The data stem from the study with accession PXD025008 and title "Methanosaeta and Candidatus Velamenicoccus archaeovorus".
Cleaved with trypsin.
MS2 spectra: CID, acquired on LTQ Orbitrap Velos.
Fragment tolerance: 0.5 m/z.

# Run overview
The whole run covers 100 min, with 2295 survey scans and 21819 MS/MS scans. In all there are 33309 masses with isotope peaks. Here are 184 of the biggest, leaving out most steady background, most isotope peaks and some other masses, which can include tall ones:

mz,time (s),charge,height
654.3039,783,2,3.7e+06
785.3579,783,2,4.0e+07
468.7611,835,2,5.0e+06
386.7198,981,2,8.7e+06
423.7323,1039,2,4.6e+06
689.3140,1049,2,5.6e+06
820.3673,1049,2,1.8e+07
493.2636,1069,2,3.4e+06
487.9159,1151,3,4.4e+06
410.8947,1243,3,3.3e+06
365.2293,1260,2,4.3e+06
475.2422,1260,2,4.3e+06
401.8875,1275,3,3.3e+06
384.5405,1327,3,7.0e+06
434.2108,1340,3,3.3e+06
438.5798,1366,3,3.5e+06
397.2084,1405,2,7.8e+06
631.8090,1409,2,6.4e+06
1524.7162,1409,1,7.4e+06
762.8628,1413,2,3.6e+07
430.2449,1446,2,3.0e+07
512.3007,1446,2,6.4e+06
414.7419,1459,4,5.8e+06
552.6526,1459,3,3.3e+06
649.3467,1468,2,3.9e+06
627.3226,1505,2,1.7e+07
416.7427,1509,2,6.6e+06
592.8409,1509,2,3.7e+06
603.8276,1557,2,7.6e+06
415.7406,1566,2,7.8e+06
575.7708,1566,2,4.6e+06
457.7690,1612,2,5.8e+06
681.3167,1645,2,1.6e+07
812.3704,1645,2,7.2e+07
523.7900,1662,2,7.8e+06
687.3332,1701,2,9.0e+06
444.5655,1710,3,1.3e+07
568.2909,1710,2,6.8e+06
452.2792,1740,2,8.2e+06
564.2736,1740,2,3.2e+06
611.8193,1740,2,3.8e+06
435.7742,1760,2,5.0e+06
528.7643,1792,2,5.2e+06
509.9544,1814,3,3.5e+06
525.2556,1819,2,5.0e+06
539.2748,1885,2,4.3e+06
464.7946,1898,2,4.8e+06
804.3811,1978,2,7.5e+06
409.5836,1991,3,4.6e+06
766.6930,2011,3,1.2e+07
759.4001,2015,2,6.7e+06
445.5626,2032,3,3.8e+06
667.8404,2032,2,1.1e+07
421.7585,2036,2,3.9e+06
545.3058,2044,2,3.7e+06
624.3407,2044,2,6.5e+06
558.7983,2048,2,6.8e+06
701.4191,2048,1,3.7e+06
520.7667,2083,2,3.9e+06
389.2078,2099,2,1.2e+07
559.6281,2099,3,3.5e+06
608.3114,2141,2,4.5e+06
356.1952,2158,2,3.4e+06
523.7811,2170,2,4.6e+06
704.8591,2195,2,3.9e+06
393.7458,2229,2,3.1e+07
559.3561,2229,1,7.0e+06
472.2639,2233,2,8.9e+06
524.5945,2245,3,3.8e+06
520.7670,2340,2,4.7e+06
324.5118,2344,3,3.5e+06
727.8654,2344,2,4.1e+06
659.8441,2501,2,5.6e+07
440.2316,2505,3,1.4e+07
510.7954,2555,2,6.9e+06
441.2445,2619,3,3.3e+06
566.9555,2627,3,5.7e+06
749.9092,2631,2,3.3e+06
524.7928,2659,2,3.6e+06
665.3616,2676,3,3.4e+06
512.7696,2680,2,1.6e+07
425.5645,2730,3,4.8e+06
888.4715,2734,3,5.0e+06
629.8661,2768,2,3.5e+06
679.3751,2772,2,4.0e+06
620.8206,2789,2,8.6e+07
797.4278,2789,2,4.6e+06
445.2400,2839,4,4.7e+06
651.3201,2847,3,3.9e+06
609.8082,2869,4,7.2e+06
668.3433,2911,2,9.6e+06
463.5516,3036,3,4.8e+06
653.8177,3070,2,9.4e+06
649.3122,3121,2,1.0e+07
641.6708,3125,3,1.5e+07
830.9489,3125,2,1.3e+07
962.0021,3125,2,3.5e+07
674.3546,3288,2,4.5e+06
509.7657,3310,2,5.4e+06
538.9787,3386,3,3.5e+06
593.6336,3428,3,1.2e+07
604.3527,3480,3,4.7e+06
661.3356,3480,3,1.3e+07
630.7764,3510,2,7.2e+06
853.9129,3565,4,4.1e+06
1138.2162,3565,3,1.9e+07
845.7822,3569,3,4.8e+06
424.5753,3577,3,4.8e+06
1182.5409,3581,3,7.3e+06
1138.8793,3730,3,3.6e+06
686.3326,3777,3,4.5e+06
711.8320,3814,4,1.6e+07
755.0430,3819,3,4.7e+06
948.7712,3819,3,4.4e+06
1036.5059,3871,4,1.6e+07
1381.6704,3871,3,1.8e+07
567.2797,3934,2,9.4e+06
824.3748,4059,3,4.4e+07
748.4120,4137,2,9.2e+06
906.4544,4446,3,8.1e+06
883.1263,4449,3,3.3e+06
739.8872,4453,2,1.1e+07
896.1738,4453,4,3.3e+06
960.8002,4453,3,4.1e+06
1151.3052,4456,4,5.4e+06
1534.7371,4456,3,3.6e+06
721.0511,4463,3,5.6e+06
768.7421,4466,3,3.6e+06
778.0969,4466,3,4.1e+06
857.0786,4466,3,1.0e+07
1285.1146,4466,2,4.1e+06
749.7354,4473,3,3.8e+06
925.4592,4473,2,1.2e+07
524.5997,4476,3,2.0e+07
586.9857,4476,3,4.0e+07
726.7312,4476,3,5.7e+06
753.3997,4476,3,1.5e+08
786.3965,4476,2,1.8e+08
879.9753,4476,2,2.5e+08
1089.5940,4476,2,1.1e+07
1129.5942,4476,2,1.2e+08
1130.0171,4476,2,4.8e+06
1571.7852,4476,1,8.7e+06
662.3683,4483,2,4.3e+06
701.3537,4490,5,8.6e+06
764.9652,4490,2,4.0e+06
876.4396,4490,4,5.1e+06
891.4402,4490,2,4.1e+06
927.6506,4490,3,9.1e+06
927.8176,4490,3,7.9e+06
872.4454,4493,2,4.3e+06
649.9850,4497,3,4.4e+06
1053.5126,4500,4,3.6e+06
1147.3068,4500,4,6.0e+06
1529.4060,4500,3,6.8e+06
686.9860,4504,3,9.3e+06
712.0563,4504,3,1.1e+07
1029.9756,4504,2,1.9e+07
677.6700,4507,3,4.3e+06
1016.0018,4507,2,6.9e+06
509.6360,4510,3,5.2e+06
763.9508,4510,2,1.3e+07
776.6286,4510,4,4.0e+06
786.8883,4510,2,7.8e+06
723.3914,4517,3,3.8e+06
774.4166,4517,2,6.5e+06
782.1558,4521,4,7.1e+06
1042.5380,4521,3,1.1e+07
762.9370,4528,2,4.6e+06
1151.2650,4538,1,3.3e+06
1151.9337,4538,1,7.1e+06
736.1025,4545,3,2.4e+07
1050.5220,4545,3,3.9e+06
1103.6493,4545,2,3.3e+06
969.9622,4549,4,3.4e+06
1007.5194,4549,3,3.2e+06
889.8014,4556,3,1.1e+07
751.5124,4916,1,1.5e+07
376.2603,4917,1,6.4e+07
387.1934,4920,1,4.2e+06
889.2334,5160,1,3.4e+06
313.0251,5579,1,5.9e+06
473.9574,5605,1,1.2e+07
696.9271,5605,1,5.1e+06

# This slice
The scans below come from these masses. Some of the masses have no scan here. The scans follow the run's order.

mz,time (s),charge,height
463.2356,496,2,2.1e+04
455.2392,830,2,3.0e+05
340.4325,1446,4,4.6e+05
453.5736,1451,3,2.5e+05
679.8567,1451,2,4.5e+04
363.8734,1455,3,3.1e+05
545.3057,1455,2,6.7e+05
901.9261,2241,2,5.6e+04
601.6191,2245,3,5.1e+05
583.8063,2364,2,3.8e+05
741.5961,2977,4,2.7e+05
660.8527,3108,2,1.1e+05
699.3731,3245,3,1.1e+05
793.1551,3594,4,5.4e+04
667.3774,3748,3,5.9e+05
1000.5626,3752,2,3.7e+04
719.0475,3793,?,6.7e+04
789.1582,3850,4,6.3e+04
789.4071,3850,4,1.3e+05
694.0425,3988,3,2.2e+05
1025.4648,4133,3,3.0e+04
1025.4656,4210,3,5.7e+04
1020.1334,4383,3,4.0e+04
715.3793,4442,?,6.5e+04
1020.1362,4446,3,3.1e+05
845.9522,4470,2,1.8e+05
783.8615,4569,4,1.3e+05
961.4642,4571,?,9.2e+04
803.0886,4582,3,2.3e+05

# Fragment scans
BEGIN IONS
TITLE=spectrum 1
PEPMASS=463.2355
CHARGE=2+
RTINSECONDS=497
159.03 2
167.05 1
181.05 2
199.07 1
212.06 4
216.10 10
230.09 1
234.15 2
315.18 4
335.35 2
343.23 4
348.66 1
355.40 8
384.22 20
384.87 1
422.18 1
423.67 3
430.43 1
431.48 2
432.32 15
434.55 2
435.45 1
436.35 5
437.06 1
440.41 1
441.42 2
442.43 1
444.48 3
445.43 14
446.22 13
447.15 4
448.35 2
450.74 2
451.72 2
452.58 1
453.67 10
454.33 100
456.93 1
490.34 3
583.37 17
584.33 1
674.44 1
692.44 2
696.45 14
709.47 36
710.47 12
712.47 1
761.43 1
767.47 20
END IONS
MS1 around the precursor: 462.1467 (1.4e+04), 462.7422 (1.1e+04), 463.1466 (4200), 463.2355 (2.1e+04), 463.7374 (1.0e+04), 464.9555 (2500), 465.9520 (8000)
Identified fragments: 436.35 = y4, 583.37 = y5 +M(ox), 696.45 = y6 +I, 767.47 = y7 +A, 384.22 = y7^2, 343.23 = b4, 490.34 = b5 +M(ox), 212.06 = b3-H2O, 315.18 = a4, 454.33 = precursor-H2O^2, 584.33 = y5 iso1
Sequence: GTAIM(ox)TTSK
Posterior probability: 99%

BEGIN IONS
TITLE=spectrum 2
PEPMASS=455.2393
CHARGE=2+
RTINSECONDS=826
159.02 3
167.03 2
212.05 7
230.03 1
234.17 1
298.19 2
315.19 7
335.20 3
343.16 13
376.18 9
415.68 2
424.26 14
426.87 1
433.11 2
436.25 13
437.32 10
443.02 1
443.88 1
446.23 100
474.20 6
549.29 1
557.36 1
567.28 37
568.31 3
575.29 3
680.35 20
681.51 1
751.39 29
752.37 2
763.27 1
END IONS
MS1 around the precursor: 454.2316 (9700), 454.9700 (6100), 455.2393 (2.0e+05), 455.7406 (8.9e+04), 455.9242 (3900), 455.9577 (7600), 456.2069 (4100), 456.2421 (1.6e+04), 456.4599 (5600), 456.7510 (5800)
Relative to scan 1, this peptide measures about 15.99 Da lighter. The peaks in common include scan 1's b4 and y4. Moved by the same mass, divided by the ion's charge: scan 1's b5 to 474.20, y5 to 567.28, y6 to 680.35, y7 to 751.39, y7^2 to 376.18.
Identified fragments: 234.17 = y2 +SK, 335.20 = y3 +T, 436.25 = y4 +T, 567.28 = y5 +M, 680.35 = y6 +I, 751.39 = y7 +A, 376.18 = y7^2, 159.02 = b2 +GT, 343.16 = b4 +AI, 474.20 = b5 +M, 575.29 = b6 +T, 549.29 = y5-H2O, 212.05 = b3-H2O, 315.19 = a4, 446.23 = precursor-H2O^2, 568.31 = y5 iso1, 681.51 = y6 iso1, 752.37 = y7 iso1
Sequence: GTAIMTTSK
Posterior probability: 99%

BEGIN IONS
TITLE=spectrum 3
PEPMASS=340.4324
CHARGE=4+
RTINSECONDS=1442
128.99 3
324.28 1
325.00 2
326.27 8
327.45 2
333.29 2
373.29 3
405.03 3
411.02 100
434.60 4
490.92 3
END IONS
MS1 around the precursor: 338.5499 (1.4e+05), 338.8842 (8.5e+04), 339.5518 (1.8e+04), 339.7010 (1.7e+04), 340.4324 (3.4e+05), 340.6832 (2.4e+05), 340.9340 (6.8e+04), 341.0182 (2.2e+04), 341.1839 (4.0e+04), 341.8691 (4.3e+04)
Identified fragments: 490.92 = y8^2, 373.29 = y9^3 +H, 411.02 = y10^3 +I, 128.99 = b2 +GA
Sequence: GAIHLSDENFKK
Posterior probability: 98%

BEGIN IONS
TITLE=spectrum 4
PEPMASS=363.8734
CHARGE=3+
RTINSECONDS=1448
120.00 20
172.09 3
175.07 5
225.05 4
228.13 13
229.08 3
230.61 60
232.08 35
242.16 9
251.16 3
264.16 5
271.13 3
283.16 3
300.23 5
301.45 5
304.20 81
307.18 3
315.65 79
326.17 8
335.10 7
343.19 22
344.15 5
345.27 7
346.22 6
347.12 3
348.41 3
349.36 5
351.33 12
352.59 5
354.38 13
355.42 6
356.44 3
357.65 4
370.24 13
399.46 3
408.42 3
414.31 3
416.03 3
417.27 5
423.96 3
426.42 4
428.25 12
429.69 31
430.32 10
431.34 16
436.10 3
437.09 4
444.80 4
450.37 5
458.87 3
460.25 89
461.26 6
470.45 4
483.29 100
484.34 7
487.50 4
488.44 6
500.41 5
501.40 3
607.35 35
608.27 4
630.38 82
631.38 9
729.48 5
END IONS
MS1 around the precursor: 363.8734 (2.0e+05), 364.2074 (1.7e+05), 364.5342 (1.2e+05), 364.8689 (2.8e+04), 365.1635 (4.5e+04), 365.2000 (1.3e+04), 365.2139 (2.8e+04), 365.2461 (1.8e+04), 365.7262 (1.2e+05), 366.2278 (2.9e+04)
Identified fragments: 175.07 = y1 +R, 232.08 = y2 +G, 460.25 = y4 +VE, 230.61 = y4^2, 607.35 = y5 +F, 304.20 = y5^2, 370.24 = b4, 483.29 = b5 +L, 242.16 = b5^2, 630.38 = b6 +F, 315.65 = b6^2, 729.48 = b7 +V, 429.69 = b8^2 +E, 343.19 = y3-H2O, 120.00 = immonium F, 461.26 = y4 iso1, 484.34 = b5 iso1, 608.27 = y5 iso1, 631.38 = b6 iso1
Sequence: KGSPLFVEGR
Posterior probability: 99%

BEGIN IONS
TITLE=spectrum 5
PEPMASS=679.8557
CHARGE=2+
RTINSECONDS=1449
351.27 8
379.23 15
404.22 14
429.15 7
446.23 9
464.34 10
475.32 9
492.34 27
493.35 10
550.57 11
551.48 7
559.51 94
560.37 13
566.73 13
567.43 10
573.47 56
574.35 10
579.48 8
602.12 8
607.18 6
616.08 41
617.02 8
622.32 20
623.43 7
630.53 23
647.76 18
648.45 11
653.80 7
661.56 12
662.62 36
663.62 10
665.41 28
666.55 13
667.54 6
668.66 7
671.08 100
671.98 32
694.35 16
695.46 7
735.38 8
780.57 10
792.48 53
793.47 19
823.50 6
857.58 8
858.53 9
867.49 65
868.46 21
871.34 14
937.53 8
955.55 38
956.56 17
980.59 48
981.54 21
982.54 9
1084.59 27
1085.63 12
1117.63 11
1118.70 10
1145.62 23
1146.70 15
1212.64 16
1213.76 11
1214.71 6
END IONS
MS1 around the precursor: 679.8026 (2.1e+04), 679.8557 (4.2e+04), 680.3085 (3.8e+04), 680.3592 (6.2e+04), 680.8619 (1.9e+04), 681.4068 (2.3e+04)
Identified fragments: 665.41 = y5, 780.57 = y6 +D, 867.49 = y7 +S, 980.59 = y8 +L, 1117.63 = y9 +H, 559.51 = y9^2, 616.08 = y10^2 +I, 379.23 = b4, 492.34 = b5 +L, 579.48 = b6 +S, 694.35 = b7 +D, 823.50 = b8 +E, 937.53 = b9 +N, 1084.59 = b10 +F, 1212.64 = b11 +K, 404.22 = y3-H2O, 351.27 = a4, 464.34 = a5, 671.08 = precursor-H2O^2, 493.35 = b5 iso1, 666.55 = y5 iso1, 695.46 = b7 iso1, 868.46 = y7 iso1, 981.54 = y8 iso1, 1085.63 = b10 iso1, 1118.70 = y9 iso1, 1213.76 = b11 iso1
Sequence: GAIHLSDENFKK
Posterior probability: 99%

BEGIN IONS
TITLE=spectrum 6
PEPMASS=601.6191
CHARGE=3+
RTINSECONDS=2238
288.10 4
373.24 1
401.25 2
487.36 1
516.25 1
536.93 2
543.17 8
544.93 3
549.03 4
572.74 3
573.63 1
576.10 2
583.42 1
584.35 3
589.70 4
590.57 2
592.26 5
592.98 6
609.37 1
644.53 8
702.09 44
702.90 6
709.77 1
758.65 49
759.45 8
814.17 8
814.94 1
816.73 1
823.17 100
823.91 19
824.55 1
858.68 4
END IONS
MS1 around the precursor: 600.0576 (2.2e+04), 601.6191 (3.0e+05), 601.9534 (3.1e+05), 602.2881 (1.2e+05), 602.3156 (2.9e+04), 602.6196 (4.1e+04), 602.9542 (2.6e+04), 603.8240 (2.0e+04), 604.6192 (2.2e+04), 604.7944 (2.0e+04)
Identified fragments: 544.93 = y9^2, 644.53 = y11^2 +AQ, 702.09 = y12^2 +D, 758.65 = y13^2 +I, 823.17 = y14^2 +E, 549.03 = y14^3, 858.68 = y15^2 +A, 572.74 = y15^3, 288.10 = b3 +SAE, 401.25 = b4 +I
Sequence: SAEIDAQDYYDKSVAK
Posterior probability: 90%

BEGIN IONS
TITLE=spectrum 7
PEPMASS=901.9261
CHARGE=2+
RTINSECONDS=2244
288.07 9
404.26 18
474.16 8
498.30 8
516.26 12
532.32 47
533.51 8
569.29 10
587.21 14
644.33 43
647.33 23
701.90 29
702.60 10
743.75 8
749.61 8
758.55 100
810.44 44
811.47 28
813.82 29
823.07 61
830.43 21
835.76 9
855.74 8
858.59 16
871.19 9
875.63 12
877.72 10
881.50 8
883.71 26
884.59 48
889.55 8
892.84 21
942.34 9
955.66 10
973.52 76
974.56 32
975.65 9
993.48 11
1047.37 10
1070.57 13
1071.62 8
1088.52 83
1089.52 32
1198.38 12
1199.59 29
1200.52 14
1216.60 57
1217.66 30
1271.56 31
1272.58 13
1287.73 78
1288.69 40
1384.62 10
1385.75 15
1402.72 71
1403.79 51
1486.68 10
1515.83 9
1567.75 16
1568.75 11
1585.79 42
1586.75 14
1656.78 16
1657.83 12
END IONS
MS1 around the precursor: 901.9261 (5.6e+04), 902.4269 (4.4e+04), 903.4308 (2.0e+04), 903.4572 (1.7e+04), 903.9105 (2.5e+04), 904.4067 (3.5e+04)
Same neutral mass as scan 6, in a different charge state and at about the same time. The peaks in common include scan 6's b3, y11^2, y12^2, y13^2, y14^2 and y15^2.
Identified fragments: 404.26 = y4, 532.32 = y5 +K, 647.33 = y6 +D, 810.44 = y7 +Y, 973.52 = y8 +Y, 1088.52 = y9 +D, 1216.60 = y10 +Q, 1287.73 = y11 +A, 644.33 = y11^2, 1402.72 = y12 +D, 701.90 = y12^2, 1515.83 = y13 +I, 758.55 = y13^2, 823.07 = y14^2 +E, 858.59 = y15^2 +A, 288.07 = b3 +SAE, 516.26 = b5 +ID, 587.21 = b6 +A, 830.43 = b8 +QD, 993.48 = b9 +Y, 1271.56 = b11 +YD, 1486.68 = b13 +KS, 1585.79 = b14 +V, 1656.78 = b15 +A, 1070.57 = y9-H2O, 1199.59 = y10-NH3, 1384.62 = y12-H2O, 498.30 = b5-H2O, 569.29 = b6-H2O, 1567.75 = b14-H2O, 892.84 = precursor-H2O^2, 533.51 = y5 iso1, 811.47 = y7 iso1, 974.56 = y8 iso1, 1071.62 = y9-H2O iso1, 1089.52 = y9 iso1, 1200.52 = y10-NH3 iso1, 1217.66 = y10 iso1, 1272.58 = b11 iso1, 1288.69 = y11 iso1, 1403.79 = y12 iso1, 1568.75 = b14-H2O iso1, 1586.75 = b14 iso1, 1657.83 = b15 iso1
Sequence: SAEIDAQDYYDKSVAK
Posterior probability: 99%

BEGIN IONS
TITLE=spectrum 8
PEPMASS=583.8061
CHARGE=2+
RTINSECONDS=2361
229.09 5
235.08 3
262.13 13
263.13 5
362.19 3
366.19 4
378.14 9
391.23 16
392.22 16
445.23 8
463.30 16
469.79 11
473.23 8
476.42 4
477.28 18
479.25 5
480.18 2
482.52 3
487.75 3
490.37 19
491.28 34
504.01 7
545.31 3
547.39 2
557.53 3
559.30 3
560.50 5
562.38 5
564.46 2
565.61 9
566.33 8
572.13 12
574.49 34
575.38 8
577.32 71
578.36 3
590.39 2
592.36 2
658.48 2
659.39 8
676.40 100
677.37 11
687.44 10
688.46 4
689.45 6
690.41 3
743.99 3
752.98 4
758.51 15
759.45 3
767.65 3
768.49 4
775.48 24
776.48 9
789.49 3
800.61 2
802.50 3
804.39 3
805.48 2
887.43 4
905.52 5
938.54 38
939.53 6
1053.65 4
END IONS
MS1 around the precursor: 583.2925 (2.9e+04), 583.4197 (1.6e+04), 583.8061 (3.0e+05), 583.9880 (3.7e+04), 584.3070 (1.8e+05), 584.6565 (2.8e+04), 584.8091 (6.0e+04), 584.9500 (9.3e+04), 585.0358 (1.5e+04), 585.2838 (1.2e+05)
Identified fragments: 262.13 = y2 +SR, 391.23 = y3 +E, 490.37 = y4 +V, 577.32 = y5 +S, 676.40 = y6 +V, 775.48 = y7 +V, 938.54 = y8 +Y, 469.79 = y8^2, 1053.65 = y9 +D, 229.09 = b2 +ID, 392.22 = b3 +Y, 491.28 = b4 +V, 590.39 = b5 +V, 776.48 = b7 +SV, 905.52 = b8 +E, 559.30 = y5-H2O, 658.48 = y6-H2O, 887.43 = b8-H2O, 463.30 = a4, 562.38 = a5, 659.39 = b6-H2O or y6-NH3, 758.51 = b7-H2O or y7-NH3, 574.49 = precursor-H2O^2, 578.36 = y5 iso1, 939.53 = y8 iso1
Sequence: IDYVVSVESR
Posterior probability: 99%

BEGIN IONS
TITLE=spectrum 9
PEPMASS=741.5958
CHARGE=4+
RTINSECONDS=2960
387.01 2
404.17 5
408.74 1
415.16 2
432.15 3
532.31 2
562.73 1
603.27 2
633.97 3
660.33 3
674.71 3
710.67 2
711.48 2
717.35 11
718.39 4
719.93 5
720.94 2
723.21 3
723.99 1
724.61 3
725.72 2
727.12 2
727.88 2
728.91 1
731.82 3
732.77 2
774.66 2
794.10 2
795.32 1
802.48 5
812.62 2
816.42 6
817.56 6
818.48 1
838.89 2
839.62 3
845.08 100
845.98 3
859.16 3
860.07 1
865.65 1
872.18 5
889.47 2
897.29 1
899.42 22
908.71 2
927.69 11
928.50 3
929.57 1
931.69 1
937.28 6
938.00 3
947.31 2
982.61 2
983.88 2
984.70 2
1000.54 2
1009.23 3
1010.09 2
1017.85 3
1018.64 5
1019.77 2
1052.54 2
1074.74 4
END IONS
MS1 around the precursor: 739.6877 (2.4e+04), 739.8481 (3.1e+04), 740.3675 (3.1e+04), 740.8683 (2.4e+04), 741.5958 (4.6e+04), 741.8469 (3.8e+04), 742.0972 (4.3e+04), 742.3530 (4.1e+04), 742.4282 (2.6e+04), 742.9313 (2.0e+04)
Identified fragments: 660.33 = y6, 717.35 = y7 +G, 816.42 = y8 +V, 1000.54 = y10 +AI, 845.08 = y24^3, 899.42 = y25^3 +Y, 432.15 = b4, 1074.74 = b20^2, 415.16 = b4-NH3, 718.39 = y7 iso1
Sequence: GPNYPNYAMNVGHQGEYAAIVGGAHYGR
Posterior probability: 99%

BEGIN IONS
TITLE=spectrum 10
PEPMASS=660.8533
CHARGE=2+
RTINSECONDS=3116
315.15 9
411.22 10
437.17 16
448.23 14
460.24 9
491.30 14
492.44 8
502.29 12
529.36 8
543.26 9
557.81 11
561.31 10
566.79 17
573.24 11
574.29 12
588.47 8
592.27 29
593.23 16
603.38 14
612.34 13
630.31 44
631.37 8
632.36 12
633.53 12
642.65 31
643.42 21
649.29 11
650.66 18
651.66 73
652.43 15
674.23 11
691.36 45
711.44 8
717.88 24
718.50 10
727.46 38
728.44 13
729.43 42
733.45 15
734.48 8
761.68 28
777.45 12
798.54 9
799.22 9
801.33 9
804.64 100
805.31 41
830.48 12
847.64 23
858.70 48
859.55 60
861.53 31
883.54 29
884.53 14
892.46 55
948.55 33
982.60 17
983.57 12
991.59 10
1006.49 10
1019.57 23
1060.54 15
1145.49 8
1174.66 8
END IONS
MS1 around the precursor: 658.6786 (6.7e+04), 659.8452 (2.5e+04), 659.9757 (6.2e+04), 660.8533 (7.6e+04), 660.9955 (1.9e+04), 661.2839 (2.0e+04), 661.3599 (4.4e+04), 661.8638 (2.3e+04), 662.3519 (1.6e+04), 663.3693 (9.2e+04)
Identified fragments: 491.30 = y4, 592.27 = y5 +T, 691.36 = y6 +V, 804.64 = y7 +I, 861.53 = y8 +G, 948.55 = y9 +S, 1019.57 = y10 +A, 632.36 = y12^2 +ML, 460.24 = b5, 630.31 = b7 +GI, 729.43 = b8 +V, 830.48 = b9 +T, 1060.54 = b11 +MV, 1174.66 = b12 +N, 574.29 = y5-H2O, 612.34 = b7-H2O, 711.44 = b8-H2O, 651.66 = precursor-H2O^2, 631.37 = b7 iso1
Sequence: GMLASGIVTMVNK
Posterior probability: 99%

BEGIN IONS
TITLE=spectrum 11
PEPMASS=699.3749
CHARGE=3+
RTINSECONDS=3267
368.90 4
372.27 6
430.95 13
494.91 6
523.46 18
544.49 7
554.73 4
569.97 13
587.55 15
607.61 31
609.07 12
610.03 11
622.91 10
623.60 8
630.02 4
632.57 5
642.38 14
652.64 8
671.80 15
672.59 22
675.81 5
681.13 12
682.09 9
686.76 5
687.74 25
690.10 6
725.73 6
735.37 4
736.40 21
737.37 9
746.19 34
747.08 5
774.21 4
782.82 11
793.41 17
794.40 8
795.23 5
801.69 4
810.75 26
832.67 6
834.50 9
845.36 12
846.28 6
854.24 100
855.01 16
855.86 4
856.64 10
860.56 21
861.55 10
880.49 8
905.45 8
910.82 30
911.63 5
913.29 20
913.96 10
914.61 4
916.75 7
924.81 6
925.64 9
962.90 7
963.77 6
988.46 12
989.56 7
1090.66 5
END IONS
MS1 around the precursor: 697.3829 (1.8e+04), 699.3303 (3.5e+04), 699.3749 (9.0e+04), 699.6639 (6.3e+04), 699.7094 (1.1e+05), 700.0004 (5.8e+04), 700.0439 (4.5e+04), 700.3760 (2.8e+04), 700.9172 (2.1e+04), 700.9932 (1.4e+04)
Identified fragments: 860.56 = y8, 430.95 = y8^2, 988.46 = y9 +K, 494.91 = y9^2, 523.46 = y10^2 +G, 587.55 = y11^2 +Q, 622.91 = y12^2 +A, 672.59 = y13^2 +V, 746.19 = y14^2 +M(ox), 810.75 = y15^2 +E, 854.24 = y16^2 +S, 569.97 = y16^3, 910.82 = y17^2 +I, 607.61 = y17^3, 554.73 = b10^2, 372.27 = b3-H2O, 735.37 = b6-H2O, 905.45 = b8-H2O, 861.55 = y8 iso1, 989.56 = y9 iso1
Sequence: EFISEM(ox)VAQGKPVLFVGTK
Posterior probability: 99%

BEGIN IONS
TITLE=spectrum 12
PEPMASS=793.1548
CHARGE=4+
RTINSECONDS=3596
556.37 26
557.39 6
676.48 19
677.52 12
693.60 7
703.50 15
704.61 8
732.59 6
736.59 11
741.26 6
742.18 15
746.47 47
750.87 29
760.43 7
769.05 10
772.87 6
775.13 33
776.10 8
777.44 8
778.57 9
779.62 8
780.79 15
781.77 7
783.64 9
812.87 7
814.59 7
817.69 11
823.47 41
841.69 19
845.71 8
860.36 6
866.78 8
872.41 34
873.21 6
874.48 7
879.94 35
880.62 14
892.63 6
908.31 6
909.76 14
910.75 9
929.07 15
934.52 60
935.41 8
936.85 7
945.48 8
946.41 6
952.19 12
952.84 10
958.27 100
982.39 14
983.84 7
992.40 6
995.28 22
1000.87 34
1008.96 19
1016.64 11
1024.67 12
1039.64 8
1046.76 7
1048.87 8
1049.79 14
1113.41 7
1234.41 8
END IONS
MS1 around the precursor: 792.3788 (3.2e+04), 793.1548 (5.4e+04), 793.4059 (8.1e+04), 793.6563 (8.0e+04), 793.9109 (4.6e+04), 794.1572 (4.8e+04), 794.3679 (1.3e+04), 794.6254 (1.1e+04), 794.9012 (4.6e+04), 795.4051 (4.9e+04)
Identified fragments: 556.37 = y5, 703.50 = y6 +F, 945.48 = y8 +NQ, 845.71 = y14^2, 775.13 = y19^3, 841.69 = y21^3 +SI, 879.94 = y22^3 +D, 934.52 = y23^3 +Y, 1000.87 = y25^3 +QA, 676.48 = b12^2, 992.40 = b17^2, 1048.87 = b18^2 +I, 823.47 = b21^3 +QNQ, 557.39 = y5 iso1, 704.61 = y6 iso1, 946.41 = y8 iso1
Sequence: VAQAYDSIKNNM(ox)EFDKIIQNQFPAQIK
Posterior probability: 99%

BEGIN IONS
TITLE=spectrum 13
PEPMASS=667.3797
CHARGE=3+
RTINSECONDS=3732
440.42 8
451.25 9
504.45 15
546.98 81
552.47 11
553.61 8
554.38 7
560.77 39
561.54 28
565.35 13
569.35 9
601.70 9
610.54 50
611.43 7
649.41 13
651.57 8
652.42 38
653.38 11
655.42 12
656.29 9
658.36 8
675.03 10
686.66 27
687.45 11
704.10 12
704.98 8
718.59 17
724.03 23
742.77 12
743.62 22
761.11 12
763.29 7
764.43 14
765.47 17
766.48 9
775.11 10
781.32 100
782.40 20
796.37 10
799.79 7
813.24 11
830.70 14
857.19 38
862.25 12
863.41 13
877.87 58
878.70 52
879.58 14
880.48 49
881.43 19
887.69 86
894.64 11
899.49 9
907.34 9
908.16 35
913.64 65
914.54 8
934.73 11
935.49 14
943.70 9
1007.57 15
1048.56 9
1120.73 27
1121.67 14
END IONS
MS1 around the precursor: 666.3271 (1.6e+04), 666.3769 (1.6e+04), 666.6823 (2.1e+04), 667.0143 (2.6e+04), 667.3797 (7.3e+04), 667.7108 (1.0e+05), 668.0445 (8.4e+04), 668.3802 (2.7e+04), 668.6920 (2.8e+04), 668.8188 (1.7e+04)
Identified fragments: 451.25 = y3 +YIR, 565.35 = y4 +N, 652.42 = y5 +S, 781.32 = y6 +E, 880.48 = y7 +V, 724.03 = y12^2, 830.70 = y14^2 +VN, 887.69 = y15^2 +N, 651.57 = b6, 1007.57 = b9 +IDK, 504.45 = b9^2, 1120.73 = b10 +I, 560.77 = b10^2, 610.54 = b11^2 +V, 675.03 = b12^2 +E, 718.59 = b13^2 +S, 857.19 = b15^2 +NY, 913.64 = b16^2 +I, 763.29 = y6-H2O, 863.41 = y7-NH3, 440.42 = b8^2 or b4, 764.43 = b7 or y6-NH3, 653.38 = y5 iso1, 782.40 = y6 iso1, 881.43 = y7 iso1
Sequence: ILNVNPIDKIVESNYIR
Posterior probability: 99%

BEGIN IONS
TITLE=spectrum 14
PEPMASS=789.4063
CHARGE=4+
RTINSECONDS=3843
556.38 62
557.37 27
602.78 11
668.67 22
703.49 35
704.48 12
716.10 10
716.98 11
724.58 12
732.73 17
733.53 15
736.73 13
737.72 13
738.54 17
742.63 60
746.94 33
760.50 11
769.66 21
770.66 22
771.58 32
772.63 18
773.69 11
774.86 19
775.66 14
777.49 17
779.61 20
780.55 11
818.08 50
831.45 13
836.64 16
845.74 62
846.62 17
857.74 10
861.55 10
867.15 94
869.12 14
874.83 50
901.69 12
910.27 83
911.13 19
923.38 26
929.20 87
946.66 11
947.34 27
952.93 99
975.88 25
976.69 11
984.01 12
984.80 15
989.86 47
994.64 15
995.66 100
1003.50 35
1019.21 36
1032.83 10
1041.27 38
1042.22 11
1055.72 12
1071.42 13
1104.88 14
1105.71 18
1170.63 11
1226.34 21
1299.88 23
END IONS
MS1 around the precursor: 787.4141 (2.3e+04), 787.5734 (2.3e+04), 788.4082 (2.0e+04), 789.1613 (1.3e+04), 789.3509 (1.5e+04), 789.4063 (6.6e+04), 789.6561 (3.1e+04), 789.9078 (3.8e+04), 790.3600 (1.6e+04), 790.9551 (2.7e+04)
Identified fragments: 556.38 = y5, 703.49 = y6 +F, 831.45 = y7 +Q, 845.74 = y14^2, 910.27 = y15^2 +E, 1032.83 = y17^2 +NM, 874.83 = y22^3, 929.20 = y23^3 +Y, 952.93 = y24^3 +A, 995.66 = y25^3 +Q, 1019.21 = y26^3 +A, 668.67 = b12^2, 984.80 = b17^2, 1041.27 = b18^2 +I, 1226.34 = b21^2 +QNQ, 818.08 = b21^3, 867.15 = b22^3 +F, 1003.50 = b26^3, 1055.72 = y9-H2O, 1299.88 = y11 or b22^2, 557.37 = y5 iso1, 704.48 = y6 iso1
Sequence: VAQAYDSIKNNMEFDKIIQNQFPAQIK at M+1
Posterior probability: 65%
Competing matches: VAQAYDSIKNNMEFDKIIQN(deam)QFPAQIK [25%]
The extra dalton could be deamidation or an isotope peak.

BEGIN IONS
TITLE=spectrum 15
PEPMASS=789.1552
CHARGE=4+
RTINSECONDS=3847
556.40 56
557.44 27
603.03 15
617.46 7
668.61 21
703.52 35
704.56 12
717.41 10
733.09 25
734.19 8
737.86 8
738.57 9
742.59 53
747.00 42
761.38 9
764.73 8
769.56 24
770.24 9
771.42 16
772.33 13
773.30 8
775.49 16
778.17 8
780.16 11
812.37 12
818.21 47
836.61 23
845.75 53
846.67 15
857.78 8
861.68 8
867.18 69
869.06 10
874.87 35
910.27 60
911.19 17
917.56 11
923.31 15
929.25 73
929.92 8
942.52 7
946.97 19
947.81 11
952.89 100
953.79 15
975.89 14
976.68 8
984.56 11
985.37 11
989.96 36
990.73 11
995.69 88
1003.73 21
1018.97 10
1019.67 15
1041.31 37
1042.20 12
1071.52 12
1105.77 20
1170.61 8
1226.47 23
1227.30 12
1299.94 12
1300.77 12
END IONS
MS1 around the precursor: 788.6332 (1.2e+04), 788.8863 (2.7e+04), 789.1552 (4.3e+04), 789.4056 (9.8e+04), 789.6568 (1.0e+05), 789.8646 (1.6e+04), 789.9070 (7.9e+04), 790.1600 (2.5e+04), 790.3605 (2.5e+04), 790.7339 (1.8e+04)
Relative to scan 12, this peptide measures about 16.00 Da lighter. Shared peaks include that scan's y5, y6 and y14^2. Moved by the same mass, divided by the ion's charge: that scan's b12^2 to 668.61, b17^2 to 984.56, b18^2 to 1041.31, y22^3 to 874.87, y23^3 to 929.25.
Identified fragments: 556.40 = y5, 703.52 = y6 +F, 845.75 = y14^2, 910.27 = y15^2 +E, 874.87 = y22^3, 929.25 = y23^3 +Y, 952.89 = y24^3 +A, 603.03 = b11^2, 668.61 = b12^2 +M, 733.09 = b13^2 +E, 984.56 = b17^2, 1041.31 = b18^2 +I, 1226.47 = b21^2 +QNQ, 867.18 = b22^3 +F, 717.41 = b7-H2O, 1299.94 = y11 or b22^2, 557.44 = y5 iso1, 704.56 = y6 iso1
Sequence: VAQAYDSIKNNMEFDKIIQNQFPAQIK
Posterior probability: 99%

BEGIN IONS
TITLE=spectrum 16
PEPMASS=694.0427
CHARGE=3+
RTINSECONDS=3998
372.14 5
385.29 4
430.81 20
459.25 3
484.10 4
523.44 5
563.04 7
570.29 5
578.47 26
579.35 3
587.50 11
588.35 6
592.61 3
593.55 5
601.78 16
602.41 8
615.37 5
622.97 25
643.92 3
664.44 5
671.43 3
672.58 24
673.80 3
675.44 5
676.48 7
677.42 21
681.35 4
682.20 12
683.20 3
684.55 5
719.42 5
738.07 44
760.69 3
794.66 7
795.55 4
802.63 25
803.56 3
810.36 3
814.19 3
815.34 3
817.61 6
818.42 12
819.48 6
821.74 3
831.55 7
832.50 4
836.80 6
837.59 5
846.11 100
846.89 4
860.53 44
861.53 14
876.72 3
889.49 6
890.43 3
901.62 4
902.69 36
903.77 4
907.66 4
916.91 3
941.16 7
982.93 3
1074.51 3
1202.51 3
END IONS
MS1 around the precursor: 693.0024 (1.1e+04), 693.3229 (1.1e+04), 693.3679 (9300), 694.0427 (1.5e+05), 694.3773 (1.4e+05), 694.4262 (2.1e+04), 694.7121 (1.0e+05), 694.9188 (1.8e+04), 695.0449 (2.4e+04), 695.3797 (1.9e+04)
Compared with scan 11, the neutral mass is about 16.00 Da lighter. Shared peaks include that scan's y8, y8^2, y10^2, y11^2, y12^2 and y13^2. Moved by the same mass, divided by the ion's charge: that scan's y14^2 to 738.07, y15^2 to 802.63, y16^2 to 846.11, y17^2 to 902.69.
Identified fragments: 664.44 = y6, 860.53 = y8 +PV, 430.81 = y8^2, 523.44 = y10^2 +GK, 587.50 = y11^2 +Q, 622.97 = y12^2 +A, 672.58 = y13^2 +V, 738.07 = y14^2 +M, 802.63 = y15^2 +E, 846.11 = y16^2 +S, 902.69 = y17^2 +I, 372.14 = b3-H2O, 459.25 = b4-H2O, 818.42 = b7-H2O, 601.78 = b11-H2O^2, 819.48 = b7-H2O iso1, 861.53 = y8 iso1
Sequence: EFISEMVAQGKPVLFVGTK
Posterior probability: 99%

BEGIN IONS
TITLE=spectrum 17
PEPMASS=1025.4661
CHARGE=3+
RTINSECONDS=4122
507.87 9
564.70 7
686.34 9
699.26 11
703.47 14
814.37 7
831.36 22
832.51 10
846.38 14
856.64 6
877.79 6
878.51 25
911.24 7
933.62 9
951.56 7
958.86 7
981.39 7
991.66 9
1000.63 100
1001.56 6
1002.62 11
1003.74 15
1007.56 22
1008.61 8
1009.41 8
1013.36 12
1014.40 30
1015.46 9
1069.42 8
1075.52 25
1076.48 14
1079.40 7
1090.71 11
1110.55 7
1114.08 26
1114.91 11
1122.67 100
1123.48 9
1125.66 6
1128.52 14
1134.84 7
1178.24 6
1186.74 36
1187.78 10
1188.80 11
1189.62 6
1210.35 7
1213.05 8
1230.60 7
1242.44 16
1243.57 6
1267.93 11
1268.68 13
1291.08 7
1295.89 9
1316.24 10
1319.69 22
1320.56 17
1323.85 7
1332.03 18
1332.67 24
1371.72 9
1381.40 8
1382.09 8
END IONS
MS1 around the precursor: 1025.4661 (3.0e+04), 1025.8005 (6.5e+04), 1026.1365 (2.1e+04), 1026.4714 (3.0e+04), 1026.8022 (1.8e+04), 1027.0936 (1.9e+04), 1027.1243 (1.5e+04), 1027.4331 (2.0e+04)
Identified fragments: 699.26 = y5, 846.38 = y6 +F, 1014.40 = y8 +PA, 507.87 = y8^2, 1128.52 = y9 +N, 564.70 = y9^2, 1242.44 = y10 +N, 1371.72 = y11 +E, 878.51 = y15^2, 1000.63 = y17^2 +PM(ox), 1122.67 = y19^2 +PF, 1186.74 = y20^2 +Q, 1267.93 = y21^2 +Y, 1332.03 = y22^2 +Q, 1382.09 = y23^2 +V, 703.47 = b6, 831.36 = b7 +Q, 1075.52 = b9 +PF, 1319.69 = b11 +PM(ox), 1188.80 = b21^2, 1110.55 = y9-H2O, 814.37 = b7-NH3, 686.34 = b6-NH3 or y11^2, 832.51 = b7 iso1, 1015.46 = y8 iso1, 1076.48 = b9 iso1, 1243.57 = y10 iso1, 1320.56 = b11 iso1
Sequence: NVVVQYQPFPM(ox)PSSLENNPAFMM(ox)DMR
Posterior probability: 35%
Competing matches: NVVVQYQPFPM(ox)PSSLENNPAFM(ox)MDMR [30%]; NVVVQYQPFPM(ox)PSSLENNPAFMMDM(ox)R [30%]
Too few site-determining ions to place the modification firmly.

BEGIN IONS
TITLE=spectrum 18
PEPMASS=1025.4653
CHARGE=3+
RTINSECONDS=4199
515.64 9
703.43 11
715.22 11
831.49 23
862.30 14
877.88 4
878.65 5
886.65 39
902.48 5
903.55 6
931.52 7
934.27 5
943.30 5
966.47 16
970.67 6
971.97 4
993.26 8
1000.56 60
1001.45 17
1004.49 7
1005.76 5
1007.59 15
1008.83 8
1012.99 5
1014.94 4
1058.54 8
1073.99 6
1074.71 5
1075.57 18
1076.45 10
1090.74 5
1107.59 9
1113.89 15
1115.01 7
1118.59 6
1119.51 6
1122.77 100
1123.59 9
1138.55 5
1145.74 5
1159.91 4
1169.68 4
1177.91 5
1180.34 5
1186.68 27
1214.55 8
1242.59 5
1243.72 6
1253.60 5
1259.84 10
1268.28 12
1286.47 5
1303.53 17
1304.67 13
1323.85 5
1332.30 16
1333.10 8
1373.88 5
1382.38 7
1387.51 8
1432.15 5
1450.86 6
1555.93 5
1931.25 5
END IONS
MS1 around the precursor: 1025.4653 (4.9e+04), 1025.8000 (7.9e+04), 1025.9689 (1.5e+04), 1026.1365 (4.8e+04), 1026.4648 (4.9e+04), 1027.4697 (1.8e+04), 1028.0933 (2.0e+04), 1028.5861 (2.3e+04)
Identified fragments: 715.22 = y5, 862.30 = y6 +F, 515.64 = y8^2 +PA, 1387.51 = y11 +ENN, 886.65 = y15^2, 1000.56 = y17^2 +PM, 1073.99 = y18^2 +F, 1122.77 = y19^2 +P, 1186.68 = y20^2 +Q, 1268.28 = y21^2 +Y, 1332.30 = y22^2 +Q, 703.43 = b6, 831.49 = b7 +Q, 1075.57 = b9 +PF, 1303.53 = b11 +PM, 1450.86 = b25^2, 1058.54 = b9-NH3, 1113.89 = y19-NH3^2 or y19-H2O^2, 1076.45 = b9 iso1, 1304.67 = b11 iso1
Sequence: NVVVQYQPFPMPSSLENNPAFM(ox)M(ox)DMR
Posterior probability: 35%
Competing matches: NVVVQYQPFPMPSSLENNPAFM(ox)MDM(ox)R [30%]; NVVVQYQPFPMPSSLENNPAFMM(ox)DM(ox)R [30%]
Too few site-determining ions to place the modification firmly.

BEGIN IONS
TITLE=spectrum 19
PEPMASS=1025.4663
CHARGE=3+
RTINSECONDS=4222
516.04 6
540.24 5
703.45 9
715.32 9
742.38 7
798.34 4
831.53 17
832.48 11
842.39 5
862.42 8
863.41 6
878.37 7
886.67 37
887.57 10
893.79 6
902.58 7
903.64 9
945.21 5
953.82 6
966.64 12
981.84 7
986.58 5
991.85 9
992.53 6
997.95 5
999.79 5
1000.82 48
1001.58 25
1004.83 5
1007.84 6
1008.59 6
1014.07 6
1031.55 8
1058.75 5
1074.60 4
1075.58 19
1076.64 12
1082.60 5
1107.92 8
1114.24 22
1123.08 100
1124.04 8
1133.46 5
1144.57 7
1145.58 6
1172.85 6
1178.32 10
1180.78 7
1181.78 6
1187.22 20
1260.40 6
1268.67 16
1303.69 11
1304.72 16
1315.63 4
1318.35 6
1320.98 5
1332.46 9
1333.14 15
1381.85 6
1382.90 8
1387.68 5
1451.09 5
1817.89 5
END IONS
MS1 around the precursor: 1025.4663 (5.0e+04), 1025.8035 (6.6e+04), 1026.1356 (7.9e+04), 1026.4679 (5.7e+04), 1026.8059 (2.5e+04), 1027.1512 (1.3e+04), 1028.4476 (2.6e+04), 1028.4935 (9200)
Identified fragments: 715.32 = y5, 862.42 = y6 +F, 1144.57 = y9 +NPA, 1387.68 = y11 +EN, 886.67 = y15^2, 1000.82 = y17^2 +PM, 1332.46 = y22^2, 1381.85 = y23^2 +V, 540.24 = b5, 703.45 = b6 +Y, 831.53 = b7 +Q, 1075.58 = b9 +PF, 1303.69 = b11 +PM, 1180.78 = b21^2, 1014.07 = b18-H2O^2, 832.48 = b7 iso1, 863.41 = y6 iso1, 1076.64 = b9 iso1, 1145.58 = y9 iso1
Sequence: NVVVQYQPFPMPSSLENNPAFM(ox)M(ox)DMR
Posterior probability: 35%
Competing matches: NVVVQYQPFPMPSSLENNPAFMM(ox)DM(ox)R [30%]; NVVVQYQPFPMPSSLENNPAFM(ox)MDM(ox)R [30%]
Too few site-determining ions to place the modification firmly.

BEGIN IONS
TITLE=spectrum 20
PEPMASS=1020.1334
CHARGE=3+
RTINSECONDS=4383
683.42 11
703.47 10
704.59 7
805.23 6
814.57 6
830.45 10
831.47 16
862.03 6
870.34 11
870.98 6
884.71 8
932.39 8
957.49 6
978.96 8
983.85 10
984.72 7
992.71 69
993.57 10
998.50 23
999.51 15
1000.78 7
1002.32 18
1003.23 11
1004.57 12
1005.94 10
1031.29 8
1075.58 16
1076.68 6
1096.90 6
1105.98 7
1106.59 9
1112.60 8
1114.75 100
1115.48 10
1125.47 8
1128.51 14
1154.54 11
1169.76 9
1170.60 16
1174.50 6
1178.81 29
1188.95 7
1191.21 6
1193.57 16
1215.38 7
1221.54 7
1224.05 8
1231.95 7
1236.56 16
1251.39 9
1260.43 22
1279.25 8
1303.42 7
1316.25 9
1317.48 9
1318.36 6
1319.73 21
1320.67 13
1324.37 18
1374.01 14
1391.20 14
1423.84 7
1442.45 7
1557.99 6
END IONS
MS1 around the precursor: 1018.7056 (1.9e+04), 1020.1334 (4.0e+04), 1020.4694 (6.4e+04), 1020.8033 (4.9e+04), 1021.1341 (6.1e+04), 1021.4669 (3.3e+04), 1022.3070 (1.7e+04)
Identified fragments: 683.42 = y5, 830.45 = y6 +F, 998.50 = y8 +PA, 1112.60 = y9 +N, 870.34 = y15^2, 992.71 = y17^2 +PM(ox), 1114.75 = y19^2 +PF, 1178.81 = y20^2 +Q, 1260.43 = y21^2 +Y, 1324.37 = y22^2 +Q, 1374.01 = y23^2 +V, 703.47 = b6, 831.47 = b7 +Q, 1075.58 = b9 +PF, 1319.73 = b11 +PM(ox), 1031.29 = b18^2, 1169.76 = y20-H2O^2, 814.57 = b7-NH3, 999.51 = y8 iso1, 1076.68 = b9 iso1, 1320.67 = b11 iso1
Sequence: NVVVQYQPFPM(ox)PSSLENNPAFMMDMR
Posterior probability: 90%

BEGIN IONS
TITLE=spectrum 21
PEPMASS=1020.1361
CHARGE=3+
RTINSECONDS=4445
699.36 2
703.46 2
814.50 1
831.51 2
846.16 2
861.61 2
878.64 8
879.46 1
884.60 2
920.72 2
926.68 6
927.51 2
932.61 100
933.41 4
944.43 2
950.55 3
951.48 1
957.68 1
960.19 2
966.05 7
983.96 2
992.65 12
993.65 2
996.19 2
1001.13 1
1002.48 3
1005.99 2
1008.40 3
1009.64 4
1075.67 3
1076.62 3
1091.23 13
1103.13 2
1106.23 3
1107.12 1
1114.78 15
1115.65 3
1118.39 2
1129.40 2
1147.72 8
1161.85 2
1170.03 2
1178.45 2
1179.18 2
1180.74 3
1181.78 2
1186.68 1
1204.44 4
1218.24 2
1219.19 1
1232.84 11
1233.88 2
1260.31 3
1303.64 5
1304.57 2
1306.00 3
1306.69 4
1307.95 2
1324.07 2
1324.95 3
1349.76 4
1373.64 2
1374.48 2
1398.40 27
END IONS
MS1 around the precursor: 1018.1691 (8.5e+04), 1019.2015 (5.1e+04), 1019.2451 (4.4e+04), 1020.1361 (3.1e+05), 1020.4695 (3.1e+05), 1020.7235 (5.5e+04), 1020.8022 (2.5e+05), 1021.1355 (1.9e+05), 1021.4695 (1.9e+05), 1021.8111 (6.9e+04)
Identified fragments: 992.65 = y17^2, 1114.78 = y19^2 +PF, 1324.07 = y22^2 +QYQ, 703.46 = b6, 831.51 = b7 +Q, 1075.67 = b9 +PF, 1303.64 = b11 +PM, 966.05 = b17^2, 1180.74 = b21^2, 1304.57 = b11 iso1
Sequence: NVVVQYQPFPMPSSLENNPAFMM(ox)DMR
Posterior probability: 30%
Competing matches: NVVVQYQPFPMPSSLENNPAFMMDM(ox)R [30%]; NVVVQYQPFPMPSSLENNPAFM(ox)MDMR [25%]
Too few site-determining ions to place the modification firmly.

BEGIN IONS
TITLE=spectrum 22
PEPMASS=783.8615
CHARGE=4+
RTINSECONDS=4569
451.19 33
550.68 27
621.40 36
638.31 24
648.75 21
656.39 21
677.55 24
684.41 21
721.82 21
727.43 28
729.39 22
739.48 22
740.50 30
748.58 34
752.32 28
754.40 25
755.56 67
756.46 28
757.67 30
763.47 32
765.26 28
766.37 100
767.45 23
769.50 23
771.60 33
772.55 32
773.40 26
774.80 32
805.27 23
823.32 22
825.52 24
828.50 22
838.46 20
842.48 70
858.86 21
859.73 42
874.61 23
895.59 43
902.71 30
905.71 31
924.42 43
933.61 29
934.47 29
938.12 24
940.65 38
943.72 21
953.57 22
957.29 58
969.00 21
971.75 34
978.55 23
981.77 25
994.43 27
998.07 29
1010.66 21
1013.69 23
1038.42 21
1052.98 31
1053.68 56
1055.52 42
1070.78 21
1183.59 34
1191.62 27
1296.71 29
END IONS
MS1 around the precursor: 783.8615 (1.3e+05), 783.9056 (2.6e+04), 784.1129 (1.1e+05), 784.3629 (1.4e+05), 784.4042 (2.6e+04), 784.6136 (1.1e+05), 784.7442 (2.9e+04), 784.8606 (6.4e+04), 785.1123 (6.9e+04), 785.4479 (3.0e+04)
Identified fragments: 451.19 = y3 +FER, 621.40 = y5 +GI, 752.32 = y6 +M, 823.32 = y7 +A, 994.43 = y9 +GN, 971.75 = y17^2, 1052.98 = y18^2 +Y, 828.50 = b9, 1191.62 = b12 +SIY, 874.61 = b17^2, 739.48 = b8-H2O, 729.39 = a8
Sequence: NAMNAAALASIYEQIGEMEMGNAMGIFER
Posterior probability: 90%

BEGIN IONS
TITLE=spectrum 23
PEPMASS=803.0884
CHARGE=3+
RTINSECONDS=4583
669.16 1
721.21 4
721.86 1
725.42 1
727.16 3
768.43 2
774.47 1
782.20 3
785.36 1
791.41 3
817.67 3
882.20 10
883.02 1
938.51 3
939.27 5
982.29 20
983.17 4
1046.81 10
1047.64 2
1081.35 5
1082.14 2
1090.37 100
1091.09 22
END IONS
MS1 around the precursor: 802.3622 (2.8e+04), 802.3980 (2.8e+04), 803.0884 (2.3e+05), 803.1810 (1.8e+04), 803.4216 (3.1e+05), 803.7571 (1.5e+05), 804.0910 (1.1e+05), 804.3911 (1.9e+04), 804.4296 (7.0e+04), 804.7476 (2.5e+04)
Identified fragments: 782.20 = y13^2, 817.67 = y14^2 +A, 882.20 = y15^2 +E, 938.51 = y16^2 +L, 982.29 = y17^2 +S, 1046.81 = y18^2 +E, 1090.37 = y19^2 +S, 727.16 = y19^3
Sequence: DISESLEALIEALKDEEYLVK
Posterior probability: 99%

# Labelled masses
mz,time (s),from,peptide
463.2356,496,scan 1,GTAIM(ox)TTSK
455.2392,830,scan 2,GTAIMTTSK
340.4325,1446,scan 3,GAIHLSDENFKK
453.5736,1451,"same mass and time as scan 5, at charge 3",GAIHLSDENFKK
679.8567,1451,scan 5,GAIHLSDENFKK
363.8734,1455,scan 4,KGSPLFVEGR
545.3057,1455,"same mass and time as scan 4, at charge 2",KGSPLFVEGR
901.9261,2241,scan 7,SAEIDAQDYYDKSVAK
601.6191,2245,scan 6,SAEIDAQDYYDKSVAK
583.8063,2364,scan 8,IDYVVSVESR
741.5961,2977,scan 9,GPNYPNYAMNVGHQGEYAAIVGGAHYGR
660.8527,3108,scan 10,GMLASGIVTMVNK
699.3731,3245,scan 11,EFISEM(ox)VAQGKPVLFVGTK
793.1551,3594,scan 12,VAQAYDSIKNNM(ox)EFDKIIQNQFPAQIK
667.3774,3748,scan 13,ILNVNPIDKIVESNYIR
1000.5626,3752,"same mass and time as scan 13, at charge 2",ILNVNPIDKIVESNYIR
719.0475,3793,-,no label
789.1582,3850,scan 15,VAQAYDSIKNNMEFDKIIQNQFPAQIK
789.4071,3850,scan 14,VAQAYDSIKNNMEFDKIIQNQFPAQIK at M+1 (uncertain)
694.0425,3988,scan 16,EFISEMVAQGKPVLFVGTK
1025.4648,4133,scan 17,NVVVQYQPFPM(ox)PSSLENNPAFMM(ox)DMR (site uncertain)
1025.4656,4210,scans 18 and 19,NVVVQYQPFPMPSSLENNPAFM(ox)M(ox)DMR (site uncertain)
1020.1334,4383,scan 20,NVVVQYQPFPM(ox)PSSLENNPAFMMDMR
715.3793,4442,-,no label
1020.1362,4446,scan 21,NVVVQYQPFPMPSSLENNPAFMM(ox)DMR (site uncertain)
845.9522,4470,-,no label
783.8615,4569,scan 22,NAMNAAALASIYEQIGEMEMGNAMGIFER
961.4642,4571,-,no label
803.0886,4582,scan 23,DISESLEALIEALKDEEYLVK